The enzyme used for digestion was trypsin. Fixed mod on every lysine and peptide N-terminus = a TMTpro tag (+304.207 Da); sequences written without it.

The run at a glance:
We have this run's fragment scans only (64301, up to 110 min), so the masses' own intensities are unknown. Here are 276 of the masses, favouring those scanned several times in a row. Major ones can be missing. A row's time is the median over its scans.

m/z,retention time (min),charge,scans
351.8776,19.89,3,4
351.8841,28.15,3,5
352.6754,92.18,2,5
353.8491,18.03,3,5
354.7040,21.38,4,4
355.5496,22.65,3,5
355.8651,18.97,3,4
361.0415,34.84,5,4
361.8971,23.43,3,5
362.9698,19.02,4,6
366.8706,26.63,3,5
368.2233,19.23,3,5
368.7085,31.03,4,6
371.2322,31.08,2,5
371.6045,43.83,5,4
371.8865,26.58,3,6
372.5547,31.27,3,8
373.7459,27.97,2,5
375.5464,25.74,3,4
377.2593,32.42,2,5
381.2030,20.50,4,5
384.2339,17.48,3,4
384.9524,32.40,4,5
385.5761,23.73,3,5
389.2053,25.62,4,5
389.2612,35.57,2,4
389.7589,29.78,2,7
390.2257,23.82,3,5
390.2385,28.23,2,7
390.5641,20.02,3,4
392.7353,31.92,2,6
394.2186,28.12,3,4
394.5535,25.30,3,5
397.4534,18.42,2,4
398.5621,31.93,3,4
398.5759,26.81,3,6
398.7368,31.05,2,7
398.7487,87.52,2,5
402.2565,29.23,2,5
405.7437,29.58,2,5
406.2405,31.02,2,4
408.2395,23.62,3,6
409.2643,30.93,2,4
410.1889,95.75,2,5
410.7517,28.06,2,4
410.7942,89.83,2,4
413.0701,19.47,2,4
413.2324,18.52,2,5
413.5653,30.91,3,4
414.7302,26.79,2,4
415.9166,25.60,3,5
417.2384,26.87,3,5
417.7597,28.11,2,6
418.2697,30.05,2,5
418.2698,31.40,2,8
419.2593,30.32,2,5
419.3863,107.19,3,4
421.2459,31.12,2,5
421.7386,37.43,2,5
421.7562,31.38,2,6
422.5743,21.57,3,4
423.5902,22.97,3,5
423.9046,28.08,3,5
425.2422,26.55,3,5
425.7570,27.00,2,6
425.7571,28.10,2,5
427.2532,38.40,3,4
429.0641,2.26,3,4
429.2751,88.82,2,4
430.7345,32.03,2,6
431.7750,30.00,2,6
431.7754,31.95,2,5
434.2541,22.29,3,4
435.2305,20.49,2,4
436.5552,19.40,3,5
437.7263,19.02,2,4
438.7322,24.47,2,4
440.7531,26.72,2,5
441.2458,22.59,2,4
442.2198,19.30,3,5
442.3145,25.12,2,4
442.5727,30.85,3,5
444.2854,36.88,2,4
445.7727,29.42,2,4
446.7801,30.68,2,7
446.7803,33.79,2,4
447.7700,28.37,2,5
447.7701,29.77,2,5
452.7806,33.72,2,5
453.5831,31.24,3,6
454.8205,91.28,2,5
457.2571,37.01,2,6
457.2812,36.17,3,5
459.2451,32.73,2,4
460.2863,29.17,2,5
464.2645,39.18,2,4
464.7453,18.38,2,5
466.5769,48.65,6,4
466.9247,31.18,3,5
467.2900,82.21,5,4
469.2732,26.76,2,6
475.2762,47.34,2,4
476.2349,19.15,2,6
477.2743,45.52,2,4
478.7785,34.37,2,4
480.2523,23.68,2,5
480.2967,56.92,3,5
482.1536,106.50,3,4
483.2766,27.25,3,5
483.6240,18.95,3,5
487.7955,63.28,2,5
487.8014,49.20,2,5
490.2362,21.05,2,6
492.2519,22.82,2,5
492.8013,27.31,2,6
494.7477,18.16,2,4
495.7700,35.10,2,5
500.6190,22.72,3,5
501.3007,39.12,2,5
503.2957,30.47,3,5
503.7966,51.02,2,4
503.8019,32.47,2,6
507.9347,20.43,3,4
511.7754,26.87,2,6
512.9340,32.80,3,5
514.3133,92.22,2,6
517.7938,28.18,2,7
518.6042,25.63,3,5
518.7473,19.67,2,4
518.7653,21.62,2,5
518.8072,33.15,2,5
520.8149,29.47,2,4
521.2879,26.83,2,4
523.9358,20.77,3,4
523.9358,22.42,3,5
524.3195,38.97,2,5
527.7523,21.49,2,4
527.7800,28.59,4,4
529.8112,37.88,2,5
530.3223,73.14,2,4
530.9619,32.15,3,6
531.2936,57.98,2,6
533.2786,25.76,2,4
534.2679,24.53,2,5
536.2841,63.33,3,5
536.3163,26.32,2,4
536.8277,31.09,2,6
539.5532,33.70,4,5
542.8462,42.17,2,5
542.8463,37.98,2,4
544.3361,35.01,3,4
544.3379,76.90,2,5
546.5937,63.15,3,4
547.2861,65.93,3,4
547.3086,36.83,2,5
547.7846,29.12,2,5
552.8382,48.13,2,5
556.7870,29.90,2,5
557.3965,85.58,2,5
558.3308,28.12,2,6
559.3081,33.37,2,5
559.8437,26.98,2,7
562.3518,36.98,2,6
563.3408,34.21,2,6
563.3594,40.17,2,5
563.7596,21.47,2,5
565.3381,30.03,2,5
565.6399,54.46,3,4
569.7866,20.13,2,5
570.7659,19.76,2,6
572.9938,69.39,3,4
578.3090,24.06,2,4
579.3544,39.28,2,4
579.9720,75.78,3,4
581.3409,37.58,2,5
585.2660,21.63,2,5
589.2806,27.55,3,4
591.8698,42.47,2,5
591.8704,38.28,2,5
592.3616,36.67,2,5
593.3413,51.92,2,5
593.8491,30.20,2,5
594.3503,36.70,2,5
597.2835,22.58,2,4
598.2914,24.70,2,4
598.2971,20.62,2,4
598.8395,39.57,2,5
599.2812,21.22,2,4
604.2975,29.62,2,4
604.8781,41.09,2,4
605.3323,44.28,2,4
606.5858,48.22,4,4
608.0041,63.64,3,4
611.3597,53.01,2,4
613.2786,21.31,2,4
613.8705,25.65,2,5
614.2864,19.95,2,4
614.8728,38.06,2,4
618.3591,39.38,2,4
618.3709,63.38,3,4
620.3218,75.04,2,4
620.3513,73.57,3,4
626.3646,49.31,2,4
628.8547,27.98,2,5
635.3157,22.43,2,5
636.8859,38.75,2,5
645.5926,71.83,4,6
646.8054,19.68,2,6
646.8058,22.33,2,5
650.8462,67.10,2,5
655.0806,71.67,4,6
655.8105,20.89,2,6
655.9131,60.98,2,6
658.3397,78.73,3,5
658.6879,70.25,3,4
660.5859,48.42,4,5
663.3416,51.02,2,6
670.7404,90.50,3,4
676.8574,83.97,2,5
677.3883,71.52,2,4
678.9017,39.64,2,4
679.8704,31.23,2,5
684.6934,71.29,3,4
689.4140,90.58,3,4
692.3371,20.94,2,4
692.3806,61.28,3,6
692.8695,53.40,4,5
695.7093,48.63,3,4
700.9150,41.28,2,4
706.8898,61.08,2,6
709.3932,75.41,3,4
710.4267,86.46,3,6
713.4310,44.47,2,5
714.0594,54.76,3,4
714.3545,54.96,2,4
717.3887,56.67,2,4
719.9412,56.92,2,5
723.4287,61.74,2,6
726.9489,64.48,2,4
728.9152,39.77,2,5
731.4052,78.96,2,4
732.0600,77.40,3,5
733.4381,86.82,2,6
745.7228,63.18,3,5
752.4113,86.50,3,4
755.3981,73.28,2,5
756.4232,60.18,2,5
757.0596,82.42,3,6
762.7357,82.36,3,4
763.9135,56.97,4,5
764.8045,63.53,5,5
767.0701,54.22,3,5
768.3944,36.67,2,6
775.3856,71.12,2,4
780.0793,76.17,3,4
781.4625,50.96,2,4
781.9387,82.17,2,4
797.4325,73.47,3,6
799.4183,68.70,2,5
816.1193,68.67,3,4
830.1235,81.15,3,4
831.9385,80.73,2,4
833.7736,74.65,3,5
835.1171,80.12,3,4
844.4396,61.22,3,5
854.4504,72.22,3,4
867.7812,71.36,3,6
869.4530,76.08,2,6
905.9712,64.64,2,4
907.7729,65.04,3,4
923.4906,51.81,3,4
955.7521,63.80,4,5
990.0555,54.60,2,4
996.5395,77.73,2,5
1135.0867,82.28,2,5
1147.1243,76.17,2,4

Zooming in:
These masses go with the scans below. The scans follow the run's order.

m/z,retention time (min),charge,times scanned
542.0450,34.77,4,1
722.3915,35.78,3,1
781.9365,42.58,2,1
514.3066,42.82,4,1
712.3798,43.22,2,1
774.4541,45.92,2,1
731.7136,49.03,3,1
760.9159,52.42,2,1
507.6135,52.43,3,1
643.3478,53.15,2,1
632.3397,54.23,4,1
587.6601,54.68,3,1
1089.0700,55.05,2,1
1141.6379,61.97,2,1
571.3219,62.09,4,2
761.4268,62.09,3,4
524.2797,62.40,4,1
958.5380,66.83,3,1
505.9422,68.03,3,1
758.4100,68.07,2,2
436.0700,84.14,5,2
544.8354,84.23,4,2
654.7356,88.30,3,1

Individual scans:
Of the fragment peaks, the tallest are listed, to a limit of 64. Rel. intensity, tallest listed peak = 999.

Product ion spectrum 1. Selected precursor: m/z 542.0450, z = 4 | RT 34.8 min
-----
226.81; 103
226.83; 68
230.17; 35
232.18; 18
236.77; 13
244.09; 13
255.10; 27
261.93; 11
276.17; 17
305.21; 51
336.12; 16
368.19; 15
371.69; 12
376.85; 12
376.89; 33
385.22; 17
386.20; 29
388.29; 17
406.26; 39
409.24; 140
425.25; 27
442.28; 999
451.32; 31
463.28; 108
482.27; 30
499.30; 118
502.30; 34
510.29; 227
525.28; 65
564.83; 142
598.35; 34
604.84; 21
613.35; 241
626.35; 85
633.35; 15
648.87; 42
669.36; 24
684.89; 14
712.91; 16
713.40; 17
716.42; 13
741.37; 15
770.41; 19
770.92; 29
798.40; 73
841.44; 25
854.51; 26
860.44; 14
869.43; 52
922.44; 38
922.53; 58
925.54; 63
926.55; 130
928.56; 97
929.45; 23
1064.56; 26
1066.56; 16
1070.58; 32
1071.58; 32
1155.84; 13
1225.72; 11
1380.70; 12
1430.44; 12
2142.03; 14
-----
Putative peptide: TGYDGAAPPKGETHR
Match confidence: secure
Explained peaks:
internal DGA: 244.09
intact tag: 305.21
internal GYD: 336.12
y(7)+++: 376.89
b(1)+: 406.26
y(8)+++: 409.24
b(2)+: 463.28
y(7)++: 564.83
a(3)+: 598.35
y(8)-NH3++: 604.84
y(8)++: 613.35
b(3)+: 626.35
y(9)++: 648.87
y(11)++: 712.91
internal PKGE: 716.42
b(4)+: 741.37
y(12)++: 770.41
y(12)++ 13C: 770.92
b(5)+: 798.40
a(6)+: 841.44
b(6)+: 869.43

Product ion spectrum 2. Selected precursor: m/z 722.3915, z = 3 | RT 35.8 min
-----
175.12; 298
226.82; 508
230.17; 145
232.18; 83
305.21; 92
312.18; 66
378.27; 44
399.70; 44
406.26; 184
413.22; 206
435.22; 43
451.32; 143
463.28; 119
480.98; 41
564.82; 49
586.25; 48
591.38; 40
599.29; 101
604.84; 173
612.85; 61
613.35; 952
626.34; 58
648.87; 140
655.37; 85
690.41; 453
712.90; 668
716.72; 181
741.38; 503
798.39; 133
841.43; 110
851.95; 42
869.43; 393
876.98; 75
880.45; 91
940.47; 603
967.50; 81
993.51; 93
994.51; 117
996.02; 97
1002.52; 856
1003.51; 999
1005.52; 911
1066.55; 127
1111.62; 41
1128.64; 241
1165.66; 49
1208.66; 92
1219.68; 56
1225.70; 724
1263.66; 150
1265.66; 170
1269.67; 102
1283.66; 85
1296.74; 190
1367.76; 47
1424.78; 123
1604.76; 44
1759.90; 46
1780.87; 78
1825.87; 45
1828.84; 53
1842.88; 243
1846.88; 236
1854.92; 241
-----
The same neutral mass as scan 1, at another charge. The peaks in common include that scan's b(3)+, b(4)+, b(5)+, b(6)+, y(7)++, y(8)++, y(9)++ and y(11)++.
Putative peptide: TGYDGAAPPKGETHR
Match confidence: secure
Explained peaks:
y(1)+: 175.12
intact tag: 305.21
y(2)+: 312.18
a(1)+: 378.27
b(1)+: 406.26
y(3)+: 413.22
b(2)+: 463.28
y(7)++: 564.82
y(5)+: 599.29
y(8)-NH3++: 604.84
y(8)++: 613.35
b(3)+: 626.34
y(9)++: 648.87
y(11)++: 712.90
precursor-NH3+++: 716.72
b(4)+: 741.38
b(5)+: 798.39
a(6)+: 841.43
y(13)++: 851.95
b(6)+: 869.43
b(12)++: 876.98
y(14)++: 880.45
b(7)+: 940.47
b(14)++: 996.02
y(7)-NH3+: 1111.62
y(7)+: 1128.64
y(8)-NH3+: 1208.66
y(8)+: 1225.70
y(9)+: 1296.74
y(10)+: 1367.76
y(11)+: 1424.78
y(14)+: 1759.90

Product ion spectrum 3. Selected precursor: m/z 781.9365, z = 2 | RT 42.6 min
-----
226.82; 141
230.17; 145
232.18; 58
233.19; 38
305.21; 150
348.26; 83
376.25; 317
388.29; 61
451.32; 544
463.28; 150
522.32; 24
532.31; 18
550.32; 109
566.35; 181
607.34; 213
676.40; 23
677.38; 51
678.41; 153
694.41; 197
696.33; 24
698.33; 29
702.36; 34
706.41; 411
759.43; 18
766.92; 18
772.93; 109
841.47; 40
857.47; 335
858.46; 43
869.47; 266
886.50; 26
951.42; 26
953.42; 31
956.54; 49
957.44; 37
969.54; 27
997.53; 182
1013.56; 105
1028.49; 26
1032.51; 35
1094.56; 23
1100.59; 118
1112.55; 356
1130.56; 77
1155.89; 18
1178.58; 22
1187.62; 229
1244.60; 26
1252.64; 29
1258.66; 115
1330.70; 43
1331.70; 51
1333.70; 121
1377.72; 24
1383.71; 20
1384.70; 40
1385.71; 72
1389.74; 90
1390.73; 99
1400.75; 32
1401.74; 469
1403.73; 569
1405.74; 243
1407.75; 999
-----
Putative peptide: ASSGVYQDK
Match confidence: secure
Explained peaks:
intact tag: 305.21
a(1)+: 348.26
b(1)+: 376.25
y(1)+: 451.32
b(2)+: 463.28
a(3)+: 522.32
b(3)-H2O+: 532.31
b(3)+: 550.32
y(2)+: 566.35
b(4)+: 607.34
y(3)-H2O+: 676.40
y(3)-NH3+: 677.38
a(5)+: 678.41
y(3)+: 694.41
b(5)+: 706.41
precursor-H2O++: 772.93
a(6)+: 841.47
y(4)+: 857.47
b(6)+: 869.47
y(5)+: 956.54
b(7)+: 997.53
y(6)+: 1013.56
y(7)+: 1100.59
b(8)+: 1112.55
y(8)+: 1187.62

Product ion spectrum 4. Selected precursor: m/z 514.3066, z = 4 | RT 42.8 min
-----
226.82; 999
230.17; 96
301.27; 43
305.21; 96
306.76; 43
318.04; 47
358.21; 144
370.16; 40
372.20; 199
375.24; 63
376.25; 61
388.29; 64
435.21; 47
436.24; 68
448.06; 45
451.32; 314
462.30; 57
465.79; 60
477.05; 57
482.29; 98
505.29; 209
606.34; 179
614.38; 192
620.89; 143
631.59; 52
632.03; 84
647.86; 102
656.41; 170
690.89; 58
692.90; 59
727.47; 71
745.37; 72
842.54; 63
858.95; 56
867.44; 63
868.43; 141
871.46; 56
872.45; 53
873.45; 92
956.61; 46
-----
Putative peptide: AQ[Deamidated]THAEDLKK
Match confidence: secure
Explained peaks:
intact tag: 305.21
b(4)++: 372.20
b(1)+: 376.25
y(1)+: 451.32
b(2)+: 505.29
b(3)+: 606.34
y(5)++: 620.89
y(6)++: 656.41

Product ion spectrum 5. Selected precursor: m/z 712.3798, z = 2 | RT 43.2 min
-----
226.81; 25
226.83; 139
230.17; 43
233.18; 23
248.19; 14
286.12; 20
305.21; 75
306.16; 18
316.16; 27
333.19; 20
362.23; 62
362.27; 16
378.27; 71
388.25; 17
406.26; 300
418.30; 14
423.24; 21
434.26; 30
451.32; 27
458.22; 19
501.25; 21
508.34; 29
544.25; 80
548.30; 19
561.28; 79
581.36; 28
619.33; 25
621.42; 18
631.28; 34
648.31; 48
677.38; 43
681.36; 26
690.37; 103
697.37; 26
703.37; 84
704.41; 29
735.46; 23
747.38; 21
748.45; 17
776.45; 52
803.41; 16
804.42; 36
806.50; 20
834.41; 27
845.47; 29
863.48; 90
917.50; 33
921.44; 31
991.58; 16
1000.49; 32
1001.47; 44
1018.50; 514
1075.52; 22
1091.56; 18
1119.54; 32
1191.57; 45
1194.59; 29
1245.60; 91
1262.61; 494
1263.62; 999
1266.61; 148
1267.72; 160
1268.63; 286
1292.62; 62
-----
Putative peptide: TPSSVSPMGTR
Match confidence: secure
Explained peaks:
internal PMG: 286.12
intact tag: 305.21
y(3)-NH3+: 316.16
y(3)+: 333.19
a(1)+: 378.27
b(1)+: 406.26
internal PSSVS: 458.22
y(10)-NH3++: 501.25
y(5)-NH3+: 544.25
y(5)+: 561.28
y(6)-NH3+: 631.28
y(6)+: 648.31
b(4)+: 677.38
precursor-H2O++: 703.37
y(7)+: 747.38
a(5)+: 748.45
b(5)+: 776.45
y(8)+: 834.41
b(6)-H2O+: 845.47
b(6)+: 863.48
y(9)+: 921.44
y(10)-H2O+: 1000.49
y(10)-NH3+: 1001.47
y(10)+: 1018.50
b(8)+: 1091.56

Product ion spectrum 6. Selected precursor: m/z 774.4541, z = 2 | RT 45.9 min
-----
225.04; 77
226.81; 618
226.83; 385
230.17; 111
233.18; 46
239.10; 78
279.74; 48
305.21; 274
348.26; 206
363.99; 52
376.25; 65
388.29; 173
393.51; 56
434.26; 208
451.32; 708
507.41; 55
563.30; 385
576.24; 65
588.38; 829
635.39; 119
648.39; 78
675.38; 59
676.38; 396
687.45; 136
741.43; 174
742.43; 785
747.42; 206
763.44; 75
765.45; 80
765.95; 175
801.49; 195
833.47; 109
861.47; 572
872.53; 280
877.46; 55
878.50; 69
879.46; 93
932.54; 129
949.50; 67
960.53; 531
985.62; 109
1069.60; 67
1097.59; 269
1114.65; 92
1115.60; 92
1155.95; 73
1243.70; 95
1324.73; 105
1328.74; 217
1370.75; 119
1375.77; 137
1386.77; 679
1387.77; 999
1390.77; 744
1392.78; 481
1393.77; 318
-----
Putative peptide: EEIANVHK
Match confidence: secure
Explained peaks:
intact tag: 305.21
b(1)+: 434.26
y(1)+: 451.32
b(2)+: 563.30
y(2)+: 588.38
a(3)+: 648.39
b(3)+: 676.38
y(3)+: 687.45
b(4)+: 747.42
precursor-H2O++: 765.45
precursor-NH3++: 765.95
y(4)+: 801.49
a(5)+: 833.47
b(5)+: 861.47
y(5)+: 872.53
a(6)+: 932.54
b(6)+: 960.53
y(6)+: 985.62
a(7)+: 1069.60
b(7)+: 1097.59
y(7)+: 1114.65

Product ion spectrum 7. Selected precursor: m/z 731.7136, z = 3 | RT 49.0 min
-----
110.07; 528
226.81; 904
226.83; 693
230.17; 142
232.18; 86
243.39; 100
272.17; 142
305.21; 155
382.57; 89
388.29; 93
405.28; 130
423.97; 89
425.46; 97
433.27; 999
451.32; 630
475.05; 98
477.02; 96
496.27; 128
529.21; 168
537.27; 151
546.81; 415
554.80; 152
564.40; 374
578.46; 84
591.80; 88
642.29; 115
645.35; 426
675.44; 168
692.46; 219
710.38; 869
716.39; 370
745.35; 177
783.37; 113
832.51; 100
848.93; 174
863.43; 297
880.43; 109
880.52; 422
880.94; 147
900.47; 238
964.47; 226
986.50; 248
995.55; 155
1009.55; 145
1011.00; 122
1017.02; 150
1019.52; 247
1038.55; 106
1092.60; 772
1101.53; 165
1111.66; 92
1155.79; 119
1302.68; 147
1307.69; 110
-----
Putative peptide: QPDAM[Oxidation]THPDGMQIK
Match confidence: secure
Explained peaks:
imm(H): 110.07
intact tag: 305.21
a(1)+: 405.28
b(1)+: 433.27
y(1)+: 451.32
internal PDGMQ: 529.21
y(7)++: 546.81
y(2)+: 564.40
internal PDGMQI: 642.29
b(3)+: 645.35
y(3)-NH3+: 675.44
y(3)+: 692.46
precursor-CH4SO+++: 710.38
b(4)+: 716.39
y(13)-CH4SO++: 848.93
b(5)+: 863.43
y(5)+: 880.52
y(13)++: 880.94
b(6)-CH4SO+: 900.47
b(6)+: 964.47
y(6)+: 995.55
y(7)+: 1092.60
b(7)+: 1101.53

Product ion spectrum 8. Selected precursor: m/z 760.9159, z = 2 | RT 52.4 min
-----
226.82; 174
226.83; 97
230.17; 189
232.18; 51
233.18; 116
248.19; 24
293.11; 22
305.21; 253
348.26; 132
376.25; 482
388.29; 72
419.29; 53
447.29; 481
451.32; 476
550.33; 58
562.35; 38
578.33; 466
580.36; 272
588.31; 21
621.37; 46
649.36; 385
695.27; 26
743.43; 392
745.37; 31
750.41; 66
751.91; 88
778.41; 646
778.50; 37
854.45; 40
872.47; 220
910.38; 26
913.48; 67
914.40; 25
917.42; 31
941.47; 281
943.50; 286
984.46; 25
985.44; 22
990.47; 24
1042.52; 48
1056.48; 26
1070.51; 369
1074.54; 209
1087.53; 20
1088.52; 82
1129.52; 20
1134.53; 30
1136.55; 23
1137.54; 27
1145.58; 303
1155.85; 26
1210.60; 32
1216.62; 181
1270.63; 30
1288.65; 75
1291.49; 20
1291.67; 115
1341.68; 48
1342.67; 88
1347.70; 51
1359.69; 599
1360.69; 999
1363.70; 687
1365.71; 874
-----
Putative peptide: AAMAEYEK
Match confidence: secure
Explained peaks:
internal EY: 293.11
intact tag: 305.21
a(1)+: 348.26
b(1)+: 376.25
a(2)+: 419.29
b(2)+: 447.29
y(1)+: 451.32
a(3)+: 550.33
y(2)-H2O+: 562.35
b(3)+: 578.33
y(2)+: 580.36
a(4)+: 621.37
b(4)+: 649.36
y(3)+: 743.43
a(5)+: 750.41
precursor-H2O++: 751.91
b(5)+: 778.41
y(4)-H2O+: 854.45
y(4)+: 872.47
a(6)+: 913.48
b(6)+: 941.47
y(5)+: 943.50
a(7)+: 1042.52
b(7)+: 1070.51
y(6)+: 1074.54
y(7)+: 1145.58

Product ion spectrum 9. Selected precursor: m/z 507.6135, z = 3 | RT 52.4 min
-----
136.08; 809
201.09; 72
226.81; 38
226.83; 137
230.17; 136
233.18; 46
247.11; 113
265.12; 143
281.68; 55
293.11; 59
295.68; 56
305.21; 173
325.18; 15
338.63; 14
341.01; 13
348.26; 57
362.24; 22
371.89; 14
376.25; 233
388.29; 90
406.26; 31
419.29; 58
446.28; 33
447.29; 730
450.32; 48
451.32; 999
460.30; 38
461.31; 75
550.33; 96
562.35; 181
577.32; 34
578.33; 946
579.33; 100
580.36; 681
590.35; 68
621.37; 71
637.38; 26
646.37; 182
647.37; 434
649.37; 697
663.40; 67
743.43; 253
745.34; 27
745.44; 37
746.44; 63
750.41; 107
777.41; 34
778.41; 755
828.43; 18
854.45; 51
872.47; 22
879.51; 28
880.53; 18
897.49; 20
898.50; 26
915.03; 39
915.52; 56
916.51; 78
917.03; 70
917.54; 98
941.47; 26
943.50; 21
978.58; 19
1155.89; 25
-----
Same neutral mass as scan 8, in a different charge state and at about the same time. The peaks in common include scan 8's b(4)+, b(5)+, b(6)+, y(1)+, y(2)+, y(3)+, y(4)+ and y(5)+.
Putative peptide: AAMAEYEK
Match confidence: secure
Explained peaks:
imm(Y): 136.08
internal AE: 201.09
internal EY-CO: 265.12
y(2)-H2O++: 281.68
internal EY: 293.11
intact tag: 305.21
a(1)+: 348.26
b(1)+: 376.25
a(2)+: 419.29
b(2)+: 447.29
y(1)+: 451.32
a(3)+: 550.33
y(2)-H2O+: 562.35
b(3)+: 578.33
y(2)+: 580.36
a(4)+: 621.37
b(4)+: 649.37
y(3)+: 743.43
a(5)+: 750.41
b(5)+: 778.41
y(4)-H2O+: 854.45
y(4)+: 872.47
b(6)+: 941.47
y(5)+: 943.50

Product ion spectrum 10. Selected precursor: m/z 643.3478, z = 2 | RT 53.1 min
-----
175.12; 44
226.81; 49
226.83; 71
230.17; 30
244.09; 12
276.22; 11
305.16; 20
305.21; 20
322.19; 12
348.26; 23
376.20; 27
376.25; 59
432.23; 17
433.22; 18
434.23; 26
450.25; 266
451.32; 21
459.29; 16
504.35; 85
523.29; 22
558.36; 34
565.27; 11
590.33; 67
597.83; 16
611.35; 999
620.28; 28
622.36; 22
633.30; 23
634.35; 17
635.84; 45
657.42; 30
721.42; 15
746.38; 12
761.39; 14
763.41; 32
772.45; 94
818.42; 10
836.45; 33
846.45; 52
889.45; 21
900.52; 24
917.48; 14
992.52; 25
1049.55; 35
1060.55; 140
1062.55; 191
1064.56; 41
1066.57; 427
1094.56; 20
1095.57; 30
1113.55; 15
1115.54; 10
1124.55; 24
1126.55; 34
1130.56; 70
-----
Putative peptide: AM[Oxidation]VVDQFR
Match confidence: secure
Explained peaks:
y(1)+: 175.12
y(2)-NH3+: 305.16
intact tag: 305.21
y(2)+: 322.19
a(1)+: 348.26
b(1)+: 376.25
y(3)-H2O+: 432.23
y(3)-NH3+: 433.22
y(3)+: 450.25
b(2)-CH4SO+: 459.29
b(2)+: 523.29
b(3)-CH4SO+: 558.36
y(4)+: 565.27
precursor-CH4SO++: 611.35
b(3)+: 622.36
precursor-H2O++: 634.35
b(4)-CH4SO+: 657.42
b(4)+: 721.42
y(6)-NH3+: 746.38
y(6)+: 763.41
b(5)-CH4SO+: 772.45
b(5)+: 836.45
y(7)-CH4SO+: 846.45
b(6)-CH4SO+: 900.52

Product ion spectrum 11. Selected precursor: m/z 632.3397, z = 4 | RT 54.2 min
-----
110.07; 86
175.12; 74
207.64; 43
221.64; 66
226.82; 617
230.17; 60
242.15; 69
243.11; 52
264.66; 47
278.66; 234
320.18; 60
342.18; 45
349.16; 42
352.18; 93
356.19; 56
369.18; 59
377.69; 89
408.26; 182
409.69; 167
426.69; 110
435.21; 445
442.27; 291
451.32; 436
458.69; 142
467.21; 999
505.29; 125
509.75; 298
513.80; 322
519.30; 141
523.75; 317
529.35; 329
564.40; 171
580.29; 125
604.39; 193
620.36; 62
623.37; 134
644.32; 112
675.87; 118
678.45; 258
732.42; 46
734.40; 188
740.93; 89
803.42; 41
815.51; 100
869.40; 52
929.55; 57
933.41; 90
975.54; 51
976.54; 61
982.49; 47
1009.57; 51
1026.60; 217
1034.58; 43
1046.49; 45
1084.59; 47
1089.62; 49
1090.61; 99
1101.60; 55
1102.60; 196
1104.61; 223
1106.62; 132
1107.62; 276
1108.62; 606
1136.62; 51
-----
Putative peptide: HNM[Oxidation]DDILQNVPNHNIK
Match confidence: secure
Explained peaks:
imm(H): 110.07
b(1)++: 221.64
internal LQ: 242.15
internal QN: 243.11
b(2)++: 278.66
internal QNV: 342.18
internal PNH: 349.16
b(3)++: 352.18
internal LQN: 356.19
y(4)++: 408.26
b(4)++: 409.69
b(1)+: 442.27
y(1)+: 451.32
b(5)-NH3++: 458.69
b(5)++: 467.21
y(6)-NH3++: 505.29
y(6)++: 513.80
b(6)++: 523.75
y(2)+: 564.40
b(7)++: 580.29
y(8)++: 620.36
b(8)++: 644.32
y(9)-NH3++: 675.87
y(3)+: 678.45
y(10)-NH3++: 732.42
y(10)++: 740.93
y(4)+: 815.51
y(5)+: 929.55
b(5)+: 933.41
b(6)-CH4SO+: 982.49
y(6)-NH3+: 1009.57
y(6)+: 1026.60
b(6)+: 1046.49

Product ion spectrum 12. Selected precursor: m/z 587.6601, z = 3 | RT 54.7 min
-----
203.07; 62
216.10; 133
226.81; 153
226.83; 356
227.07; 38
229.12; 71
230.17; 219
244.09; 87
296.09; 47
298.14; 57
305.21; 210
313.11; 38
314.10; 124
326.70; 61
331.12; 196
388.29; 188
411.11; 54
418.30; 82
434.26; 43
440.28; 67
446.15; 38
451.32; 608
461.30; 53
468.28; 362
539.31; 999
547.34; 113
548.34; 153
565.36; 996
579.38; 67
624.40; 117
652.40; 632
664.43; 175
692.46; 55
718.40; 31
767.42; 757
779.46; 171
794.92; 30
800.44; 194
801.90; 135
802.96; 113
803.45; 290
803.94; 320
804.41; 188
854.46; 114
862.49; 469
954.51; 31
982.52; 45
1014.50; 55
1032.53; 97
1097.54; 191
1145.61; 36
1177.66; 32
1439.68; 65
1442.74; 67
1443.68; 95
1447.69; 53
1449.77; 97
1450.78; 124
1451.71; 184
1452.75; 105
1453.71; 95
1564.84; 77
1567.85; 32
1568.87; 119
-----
Putative peptide: YALDSQDVNK
Match confidence: secure
Explained peaks:
internal DS: 203.07
internal SQ: 216.10
internal LD: 229.12
internal QD: 244.09
intact tag: 305.21
internal DSQ-H2O: 313.11
internal DSQ: 331.12
a(1)+: 440.28
internal DSQD: 446.15
y(1)+: 451.32
b(1)+: 468.28
b(2)+: 539.31
y(2)-NH3+: 548.34
y(2)+: 565.36
a(3)+: 624.40
b(3)+: 652.40
y(3)+: 664.43
b(4)+: 767.42
y(4)+: 779.46
b(5)+: 854.46
b(6)+: 982.52
b(7)+: 1097.54

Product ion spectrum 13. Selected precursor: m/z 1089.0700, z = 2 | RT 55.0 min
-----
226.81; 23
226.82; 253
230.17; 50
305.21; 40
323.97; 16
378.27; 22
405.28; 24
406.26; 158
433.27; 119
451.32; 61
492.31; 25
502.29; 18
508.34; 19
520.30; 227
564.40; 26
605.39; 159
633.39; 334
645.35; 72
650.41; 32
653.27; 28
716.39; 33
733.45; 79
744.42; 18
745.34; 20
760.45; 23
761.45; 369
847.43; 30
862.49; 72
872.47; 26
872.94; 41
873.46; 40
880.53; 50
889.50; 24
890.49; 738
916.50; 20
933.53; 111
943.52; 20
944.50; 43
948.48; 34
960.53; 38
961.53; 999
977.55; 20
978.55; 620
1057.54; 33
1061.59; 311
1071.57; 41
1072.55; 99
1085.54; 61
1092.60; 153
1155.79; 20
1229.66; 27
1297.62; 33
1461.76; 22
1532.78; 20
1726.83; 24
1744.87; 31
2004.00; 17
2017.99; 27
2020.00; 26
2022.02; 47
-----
Compared with scan 7, this peptide measures about 15.99 Da lighter. Shared peaks include that scan's b(1)+, b(3)+, b(4)+, y(1)+, y(2)+, y(5)+ and y(7)+. Moved by the same mass, divided by the ion's charge: scan 7's b(5)+ to 847.43, b(6)+ to 948.48, b(7)+ to 1085.54, y(13)++ to 872.94.
Putative peptide: QPDAMTHPDGMQIK
Match confidence: probable
Explained peaks:
intact tag: 305.21
a(1)+: 405.28
b(1)+: 433.27
y(1)+: 451.32
y(2)+: 564.40
b(3)+: 645.35
b(4)+: 716.39
b(5)+: 847.43
y(13)++: 872.94
y(5)+: 880.53
b(6)+: 948.48
y(6)-H2O+: 977.55
a(7)+: 1057.54
b(7)+: 1085.54
y(7)+: 1092.60
y(8)+: 1229.66
b(9)+: 1297.62
y(10)+: 1461.76
y(11)+: 1532.78
b(13)+: 1726.83
y(13)+: 1744.87

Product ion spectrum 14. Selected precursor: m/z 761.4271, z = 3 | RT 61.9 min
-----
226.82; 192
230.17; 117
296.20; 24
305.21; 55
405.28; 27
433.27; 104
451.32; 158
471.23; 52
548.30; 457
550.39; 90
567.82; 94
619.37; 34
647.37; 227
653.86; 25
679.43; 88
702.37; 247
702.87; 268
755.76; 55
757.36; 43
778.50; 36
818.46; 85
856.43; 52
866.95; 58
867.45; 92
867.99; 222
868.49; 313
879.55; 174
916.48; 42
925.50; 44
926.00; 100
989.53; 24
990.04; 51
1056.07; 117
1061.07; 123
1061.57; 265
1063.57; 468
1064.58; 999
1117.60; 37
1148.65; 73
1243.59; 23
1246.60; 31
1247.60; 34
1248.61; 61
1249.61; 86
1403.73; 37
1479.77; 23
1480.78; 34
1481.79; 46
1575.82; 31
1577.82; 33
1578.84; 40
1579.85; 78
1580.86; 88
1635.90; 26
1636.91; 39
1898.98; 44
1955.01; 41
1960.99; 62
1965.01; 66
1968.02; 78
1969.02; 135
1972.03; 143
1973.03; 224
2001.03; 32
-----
Putative peptide: QDVPSFRPGDTVEVK
Match confidence: secure
Explained peaks:
intact tag: 305.21
a(1)+: 405.28
b(1)+: 433.27
y(1)+: 451.32
b(2)+: 548.30
y(2)+: 550.39
b(7)++: 567.82
a(3)+: 619.37
b(3)+: 647.37
y(3)+: 679.43
b(10)++: 702.37
b(10)++ 13C: 702.87
precursor-NH3+++: 755.76
y(4)+: 778.50
y(12)++: 818.46
b(13)++: 866.95
b(13)++ 13C: 867.45
y(13)++: 867.99
y(13)++ 13C: 868.49
y(5)+: 879.55
b(14)++: 916.48
y(14)++: 925.50
b(7)-NH3+: 1117.60
y(8)+: 1148.65
b(10)+: 1403.73
y(12)+: 1635.90
y(12)+ 13C: 1636.91

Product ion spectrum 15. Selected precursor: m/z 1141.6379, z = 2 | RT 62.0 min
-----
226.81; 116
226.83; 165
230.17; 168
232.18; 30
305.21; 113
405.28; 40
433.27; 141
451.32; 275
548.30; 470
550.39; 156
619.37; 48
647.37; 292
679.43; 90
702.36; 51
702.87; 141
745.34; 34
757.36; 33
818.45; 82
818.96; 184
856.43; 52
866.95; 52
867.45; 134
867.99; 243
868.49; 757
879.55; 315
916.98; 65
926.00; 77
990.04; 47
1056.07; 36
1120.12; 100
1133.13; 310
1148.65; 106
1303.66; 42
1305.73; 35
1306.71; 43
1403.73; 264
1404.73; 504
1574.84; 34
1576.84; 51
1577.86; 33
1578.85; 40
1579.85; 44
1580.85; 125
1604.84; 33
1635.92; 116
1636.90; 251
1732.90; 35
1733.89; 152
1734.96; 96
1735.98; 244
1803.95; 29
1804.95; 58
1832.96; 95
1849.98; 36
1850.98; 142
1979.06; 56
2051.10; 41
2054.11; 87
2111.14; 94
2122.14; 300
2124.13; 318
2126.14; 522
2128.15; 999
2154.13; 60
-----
Same neutral mass as scan 14, at another charge and at about the same time. Shared peaks include scan 14's y(1)+, y(2)+, y(3)+, y(5)+, y(8)+, y(12)+, y(12)++ and y(13)++.
Putative peptide: QDVPSFRPGDTVEVK
Match confidence: secure
Explained peaks:
intact tag: 305.21
a(1)+: 405.28
b(1)+: 433.27
y(1)+: 451.32
b(2)+: 548.30
y(2)+: 550.39
a(3)+: 619.37
b(3)+: 647.37
y(3)+: 679.43
b(10)++: 702.36
y(12)++: 818.45
b(13)++: 866.95
y(13)++: 867.99
y(5)+: 879.55
y(14)-NH3++: 916.98
precursor-NH3++: 1133.13
y(8)+: 1148.65
b(10)+: 1403.73
y(12)+: 1635.92
b(13)+: 1732.90
y(13)+: 1734.96
y(14)-NH3+: 1832.96

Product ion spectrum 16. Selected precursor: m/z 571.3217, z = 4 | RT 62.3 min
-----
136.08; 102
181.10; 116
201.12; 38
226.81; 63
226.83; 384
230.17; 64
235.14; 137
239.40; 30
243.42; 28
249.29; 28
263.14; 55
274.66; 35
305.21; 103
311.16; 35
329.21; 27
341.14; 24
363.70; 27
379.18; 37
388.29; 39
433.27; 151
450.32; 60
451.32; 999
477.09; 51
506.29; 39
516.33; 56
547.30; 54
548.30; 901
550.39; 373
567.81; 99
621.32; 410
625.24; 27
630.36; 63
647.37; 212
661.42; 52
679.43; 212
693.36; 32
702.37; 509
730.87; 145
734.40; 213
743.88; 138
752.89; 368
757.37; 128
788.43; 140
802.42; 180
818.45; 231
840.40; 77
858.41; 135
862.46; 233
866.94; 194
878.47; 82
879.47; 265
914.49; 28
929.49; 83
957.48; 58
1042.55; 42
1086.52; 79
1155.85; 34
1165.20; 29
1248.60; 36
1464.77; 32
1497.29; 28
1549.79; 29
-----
The same neutral mass as scan 14, in a different charge state and at about the same time. Recurring here: that scan's b(3)+, b(7)++, b(10)++, b(13)++, y(1)+, y(2)+, y(3)+ and y(12)++.
Putative peptide: QDVPSFRPGDTVEVK
Match confidence: secure
Explained peaks:
internal TV: 201.12
intact tag: 305.21
b(1)+: 433.27
y(1)+: 451.32
b(2)+: 548.30
y(2)+: 550.39
b(7)++: 567.81
b(3)+: 647.37
y(3)-H2O+: 661.42
y(3)+: 679.43
b(10)-H2O++: 693.36
b(10)++: 702.37
b(11)-H2O++: 743.88
b(11)++: 752.89
b(12)++: 802.42
y(12)++: 818.45
b(13)++: 866.94

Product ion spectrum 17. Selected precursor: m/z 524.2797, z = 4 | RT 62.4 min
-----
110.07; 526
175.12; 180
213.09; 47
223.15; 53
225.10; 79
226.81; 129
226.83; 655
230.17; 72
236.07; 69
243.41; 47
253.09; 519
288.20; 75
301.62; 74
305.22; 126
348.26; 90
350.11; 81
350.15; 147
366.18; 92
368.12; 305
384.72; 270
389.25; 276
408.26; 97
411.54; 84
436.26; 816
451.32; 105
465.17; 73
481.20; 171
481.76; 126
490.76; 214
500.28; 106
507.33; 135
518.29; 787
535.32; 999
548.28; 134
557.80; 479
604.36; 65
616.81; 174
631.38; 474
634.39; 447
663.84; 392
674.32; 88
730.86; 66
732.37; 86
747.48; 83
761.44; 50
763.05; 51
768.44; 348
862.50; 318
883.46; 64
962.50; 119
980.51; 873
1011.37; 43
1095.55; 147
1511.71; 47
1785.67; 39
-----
Putative peptide: MVVLDHDPDHIETLR
Match confidence: secure
Explained peaks:
imm(H): 110.07
y(1)+: 175.12
internal DP: 213.09
internal DH-CO: 225.10
internal DH: 253.09
y(2)+: 288.20
intact tag: 305.22
internal HDP: 350.15
internal LDH: 366.18
internal DHD: 368.12
y(6)++: 384.72
y(3)+: 389.25
a(1)+: 408.26
y(10)+++: 411.54
b(1)+: 436.26
internal DHDP: 465.17
internal LDHD: 481.20
y(8)-H2O++: 481.76
y(8)++: 490.76
b(6)++: 500.28
a(2)+: 507.33
y(4)+: 518.29
b(2)+: 535.32
y(9)++: 548.28
b(7)++: 557.80
y(10)++: 616.81
y(5)+: 631.38
b(3)+: 634.39
b(9)++: 663.84
y(11)++: 674.32
y(12)++: 730.86
b(10)++: 732.37
b(4)+: 747.48
y(6)+: 768.44
b(5)+: 862.50
y(7)+: 883.46
y(8)-H2O+: 962.50
y(8)+: 980.51
y(9)+: 1095.55

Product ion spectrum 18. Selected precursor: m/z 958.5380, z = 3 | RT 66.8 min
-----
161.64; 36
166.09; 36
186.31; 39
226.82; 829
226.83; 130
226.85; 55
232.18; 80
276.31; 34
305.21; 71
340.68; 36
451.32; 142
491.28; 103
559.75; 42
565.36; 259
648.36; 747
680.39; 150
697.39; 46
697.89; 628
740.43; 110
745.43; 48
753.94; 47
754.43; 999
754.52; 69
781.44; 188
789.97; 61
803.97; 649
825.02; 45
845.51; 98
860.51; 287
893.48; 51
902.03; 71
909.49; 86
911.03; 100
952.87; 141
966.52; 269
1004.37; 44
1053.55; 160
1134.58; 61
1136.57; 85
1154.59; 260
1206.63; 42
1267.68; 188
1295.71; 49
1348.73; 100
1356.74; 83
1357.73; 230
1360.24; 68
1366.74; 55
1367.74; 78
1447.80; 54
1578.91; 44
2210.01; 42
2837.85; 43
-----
Putative peptide: ADEKGADVLVLTSGQTDNK
Match confidence: secure
Explained peaks:
intact tag: 305.21
y(1)+: 451.32
b(2)+: 491.28
y(2)+: 565.36
b(7)++: 648.36
y(3)+: 680.39
b(8)++: 697.89
y(11)++: 740.43
b(9)-H2O++: 745.43
b(9)++: 754.43
y(4)+: 781.44
b(10)++: 803.97
b(11)++: 860.51
b(12)-H2O++: 902.03
y(5)+: 909.49
b(12)++: 911.03
precursor-NH3+++: 952.87
y(6)+: 966.52
y(7)+: 1053.55
y(8)-H2O+: 1136.57
y(8)+: 1154.59
y(9)+: 1267.68
b(7)+: 1295.71
y(10)-H2O+: 1348.73
y(10)+: 1366.74
y(10)+ 13C: 1367.74
y(12)+: 1578.91

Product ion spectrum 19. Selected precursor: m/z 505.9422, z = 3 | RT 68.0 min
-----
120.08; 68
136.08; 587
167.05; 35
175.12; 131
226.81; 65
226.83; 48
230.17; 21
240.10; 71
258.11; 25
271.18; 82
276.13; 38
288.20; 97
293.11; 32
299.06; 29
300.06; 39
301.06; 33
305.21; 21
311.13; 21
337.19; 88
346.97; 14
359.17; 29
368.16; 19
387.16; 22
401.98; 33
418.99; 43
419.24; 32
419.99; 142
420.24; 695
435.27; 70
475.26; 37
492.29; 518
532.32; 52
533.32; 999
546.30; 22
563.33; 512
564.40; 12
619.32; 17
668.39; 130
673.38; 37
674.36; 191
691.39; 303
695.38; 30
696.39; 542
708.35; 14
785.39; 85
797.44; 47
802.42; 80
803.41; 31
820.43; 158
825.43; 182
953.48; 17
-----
Putative peptide: DLYEQAGFIR
Match confidence: secure
Explained peaks:
imm(F): 120.08
imm(Y): 136.08
y(1)+: 175.12
internal EQ-H2O: 240.10
internal EQ: 258.11
y(2)-NH3+: 271.18
internal AGF: 276.13
y(2)+: 288.20
internal YE: 293.11
intact tag: 305.21
b(1)+: 420.24
y(3)+: 435.27
y(4)-NH3+: 475.26
y(4)+: 492.29
b(2)+: 533.32
y(5)-NH3+: 546.30
y(5)+: 563.33
a(3)+: 668.39
y(6)-NH3+: 674.36
y(6)+: 691.39
b(3)+: 696.39
a(4)+: 797.44
y(7)-H2O+: 802.42
y(7)-NH3+: 803.41
y(7)+: 820.43
b(4)+: 825.43
b(5)+: 953.48

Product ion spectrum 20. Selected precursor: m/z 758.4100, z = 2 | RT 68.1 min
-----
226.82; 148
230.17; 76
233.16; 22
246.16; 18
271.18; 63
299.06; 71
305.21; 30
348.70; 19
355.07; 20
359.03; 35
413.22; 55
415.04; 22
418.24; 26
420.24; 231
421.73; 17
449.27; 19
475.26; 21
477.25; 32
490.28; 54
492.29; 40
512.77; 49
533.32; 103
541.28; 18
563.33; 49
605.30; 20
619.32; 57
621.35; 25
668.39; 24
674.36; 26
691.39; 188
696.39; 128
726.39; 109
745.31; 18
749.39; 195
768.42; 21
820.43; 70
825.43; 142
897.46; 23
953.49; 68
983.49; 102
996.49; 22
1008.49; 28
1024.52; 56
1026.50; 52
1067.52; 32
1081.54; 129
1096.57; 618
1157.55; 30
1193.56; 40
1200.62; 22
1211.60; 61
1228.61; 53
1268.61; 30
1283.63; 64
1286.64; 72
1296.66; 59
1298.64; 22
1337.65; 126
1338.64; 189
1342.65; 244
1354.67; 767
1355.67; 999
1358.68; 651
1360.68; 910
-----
The same neutral mass as scan 19, in a different charge state and at about the same time. The peaks in common include scan 19's b(2)+, b(3)+, b(4)+, b(5)+, y(4)+, y(5)+, y(6)+ and y(7)+.
Putative peptide: DLYEQAGFIR
Match confidence: secure
Explained peaks:
y(2)-NH3+: 271.18
intact tag: 305.21
y(3)-NH3+: 418.24
b(1)+: 420.24
y(4)-NH3+: 475.26
y(4)+: 492.29
b(2)+: 533.32
y(5)+: 563.33
a(3)+: 668.39
y(6)-NH3+: 674.36
y(6)+: 691.39
b(3)+: 696.39
y(7)+: 820.43
b(4)+: 825.43
b(5)+: 953.49
y(8)+: 983.49
b(6)+: 1024.52
b(7)+: 1081.54
y(9)+: 1096.57
a(8)+: 1200.62
b(8)+: 1228.61

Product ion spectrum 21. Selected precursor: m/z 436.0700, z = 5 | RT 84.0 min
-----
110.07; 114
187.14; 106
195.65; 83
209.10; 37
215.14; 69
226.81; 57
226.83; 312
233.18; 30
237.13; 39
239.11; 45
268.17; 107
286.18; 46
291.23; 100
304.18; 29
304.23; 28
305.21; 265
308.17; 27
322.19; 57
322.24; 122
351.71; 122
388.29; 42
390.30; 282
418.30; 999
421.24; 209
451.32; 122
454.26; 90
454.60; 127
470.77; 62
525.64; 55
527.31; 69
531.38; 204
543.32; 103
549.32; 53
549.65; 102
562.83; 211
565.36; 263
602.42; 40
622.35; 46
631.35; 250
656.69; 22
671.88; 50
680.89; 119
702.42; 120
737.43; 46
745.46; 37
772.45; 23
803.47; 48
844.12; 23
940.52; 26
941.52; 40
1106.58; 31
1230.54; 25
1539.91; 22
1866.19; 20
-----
Putative peptide: ILATLVHALHTHNK
Match confidence: secure
Explained peaks:
imm(H): 110.07
internal TL-CO: 187.14
internal HA: 209.10
internal TL: 215.14
internal VH: 237.13
internal HT: 239.11
internal LAT-H2O: 268.17
internal LAT: 286.18
intact tag: 305.21
internal VHA: 308.17
internal HAL: 322.19
y(3)++: 351.71
a(1)+: 390.30
b(1)+: 418.30
y(8)+++: 421.24
y(1)+: 451.32
y(9)+++: 454.26
y(9)+++ 13C: 454.60
y(5)++: 470.77
y(11)+++: 525.64
y(6)++: 527.31
b(2)+: 531.38
y(12)+++: 549.32
y(12)+++ 13C: 549.65
y(7)++: 562.83
y(2)+: 565.36
b(3)+: 602.42
y(8)-H2O++: 622.35
y(8)++: 631.35
y(9)-H2O++: 671.88
y(9)++: 680.89
y(3)+: 702.42
y(10)++: 737.43
y(4)+: 803.47
y(5)+: 940.52

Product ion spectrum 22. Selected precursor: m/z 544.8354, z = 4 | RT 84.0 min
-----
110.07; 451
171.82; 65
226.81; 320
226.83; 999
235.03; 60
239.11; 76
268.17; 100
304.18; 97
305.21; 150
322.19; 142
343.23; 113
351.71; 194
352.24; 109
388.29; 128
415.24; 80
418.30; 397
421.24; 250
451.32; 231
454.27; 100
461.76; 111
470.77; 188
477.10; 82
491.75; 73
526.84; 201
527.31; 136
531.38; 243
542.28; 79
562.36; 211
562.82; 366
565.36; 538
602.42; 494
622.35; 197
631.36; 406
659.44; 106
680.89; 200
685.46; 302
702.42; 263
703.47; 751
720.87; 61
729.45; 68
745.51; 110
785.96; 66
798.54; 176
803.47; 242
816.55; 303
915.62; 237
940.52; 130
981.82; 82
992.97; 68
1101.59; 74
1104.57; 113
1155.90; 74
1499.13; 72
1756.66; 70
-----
Same neutral mass as scan 21, at another charge and at about the same time. Recurring here: scan 21's y(5)+, y(5)++, y(6)++, y(7)++, y(8)++, y(8)+++, y(9)++ and y(9)+++.
Putative peptide: ILATLVHALHTHNK
Match confidence: secure
Explained peaks:
imm(H): 110.07
internal HT: 239.11
intact tag: 305.21
internal HAL: 322.19
y(3)++: 351.71
b(1)+: 418.30
y(8)+++: 421.24
y(1)+: 451.32
y(9)+++: 454.27
y(5)-H2O++: 461.76
y(5)++: 470.77
b(7)++: 526.84
y(6)++: 527.31
b(2)+: 531.38
b(8)++: 562.36
y(7)++: 562.82
y(2)+: 565.36
b(3)+: 602.42
y(8)-H2O++: 622.35
y(8)++: 631.36
y(9)++: 680.89
b(4)-H2O+: 685.46
y(3)+: 702.42
b(4)+: 703.47
b(5)-H2O+: 798.54
y(4)+: 803.47
b(5)+: 816.55
b(6)+: 915.62
y(5)+: 940.52

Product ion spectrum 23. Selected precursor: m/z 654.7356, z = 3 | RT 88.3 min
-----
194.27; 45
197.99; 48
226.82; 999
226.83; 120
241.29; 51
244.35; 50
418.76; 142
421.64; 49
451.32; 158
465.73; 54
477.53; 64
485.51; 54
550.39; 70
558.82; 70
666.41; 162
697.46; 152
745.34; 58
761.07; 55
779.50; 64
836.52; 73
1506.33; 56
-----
Putative peptide: ITFIGAGSTIFVK
Match confidence: secure
Explained peaks:
y(1)+: 451.32
y(2)+: 550.39
b(3)+: 666.41
y(3)+: 697.46
b(4)+: 779.50
b(5)+: 836.52

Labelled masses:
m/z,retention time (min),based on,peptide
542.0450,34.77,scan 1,TGYDGAAPPKGETHR
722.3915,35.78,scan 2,TGYDGAAPPKGETHR
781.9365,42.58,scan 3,ASSGVYQDK
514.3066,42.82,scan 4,AQ[Deamidated]THAEDLKK
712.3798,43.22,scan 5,TPSSVSPMGTR
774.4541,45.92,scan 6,EEIANVHK
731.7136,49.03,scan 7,QPDAM[Oxidation]THPDGMQIK
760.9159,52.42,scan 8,AAMAEYEK
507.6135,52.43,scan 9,AAMAEYEK
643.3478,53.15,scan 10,AM[Oxidation]VVDQFR
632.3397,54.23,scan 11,HNM[Oxidation]DDILQNVPNHNIK
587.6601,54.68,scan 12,YALDSQDVNK
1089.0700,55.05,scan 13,QPDAMTHPDGMQIK
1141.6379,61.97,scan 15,QDVPSFRPGDTVEVK
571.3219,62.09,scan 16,QDVPSFRPGDTVEVK
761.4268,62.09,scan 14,QDVPSFRPGDTVEVK
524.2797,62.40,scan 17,MVVLDHDPDHIETLR
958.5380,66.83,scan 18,ADEKGADVLVLTSGQTDNK
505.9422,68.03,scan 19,DLYEQAGFIR
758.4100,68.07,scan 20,DLYEQAGFIR
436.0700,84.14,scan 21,ILATLVHALHTHNK
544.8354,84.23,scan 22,ILATLVHALHTHNK
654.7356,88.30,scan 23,ITFIGAGSTIFVK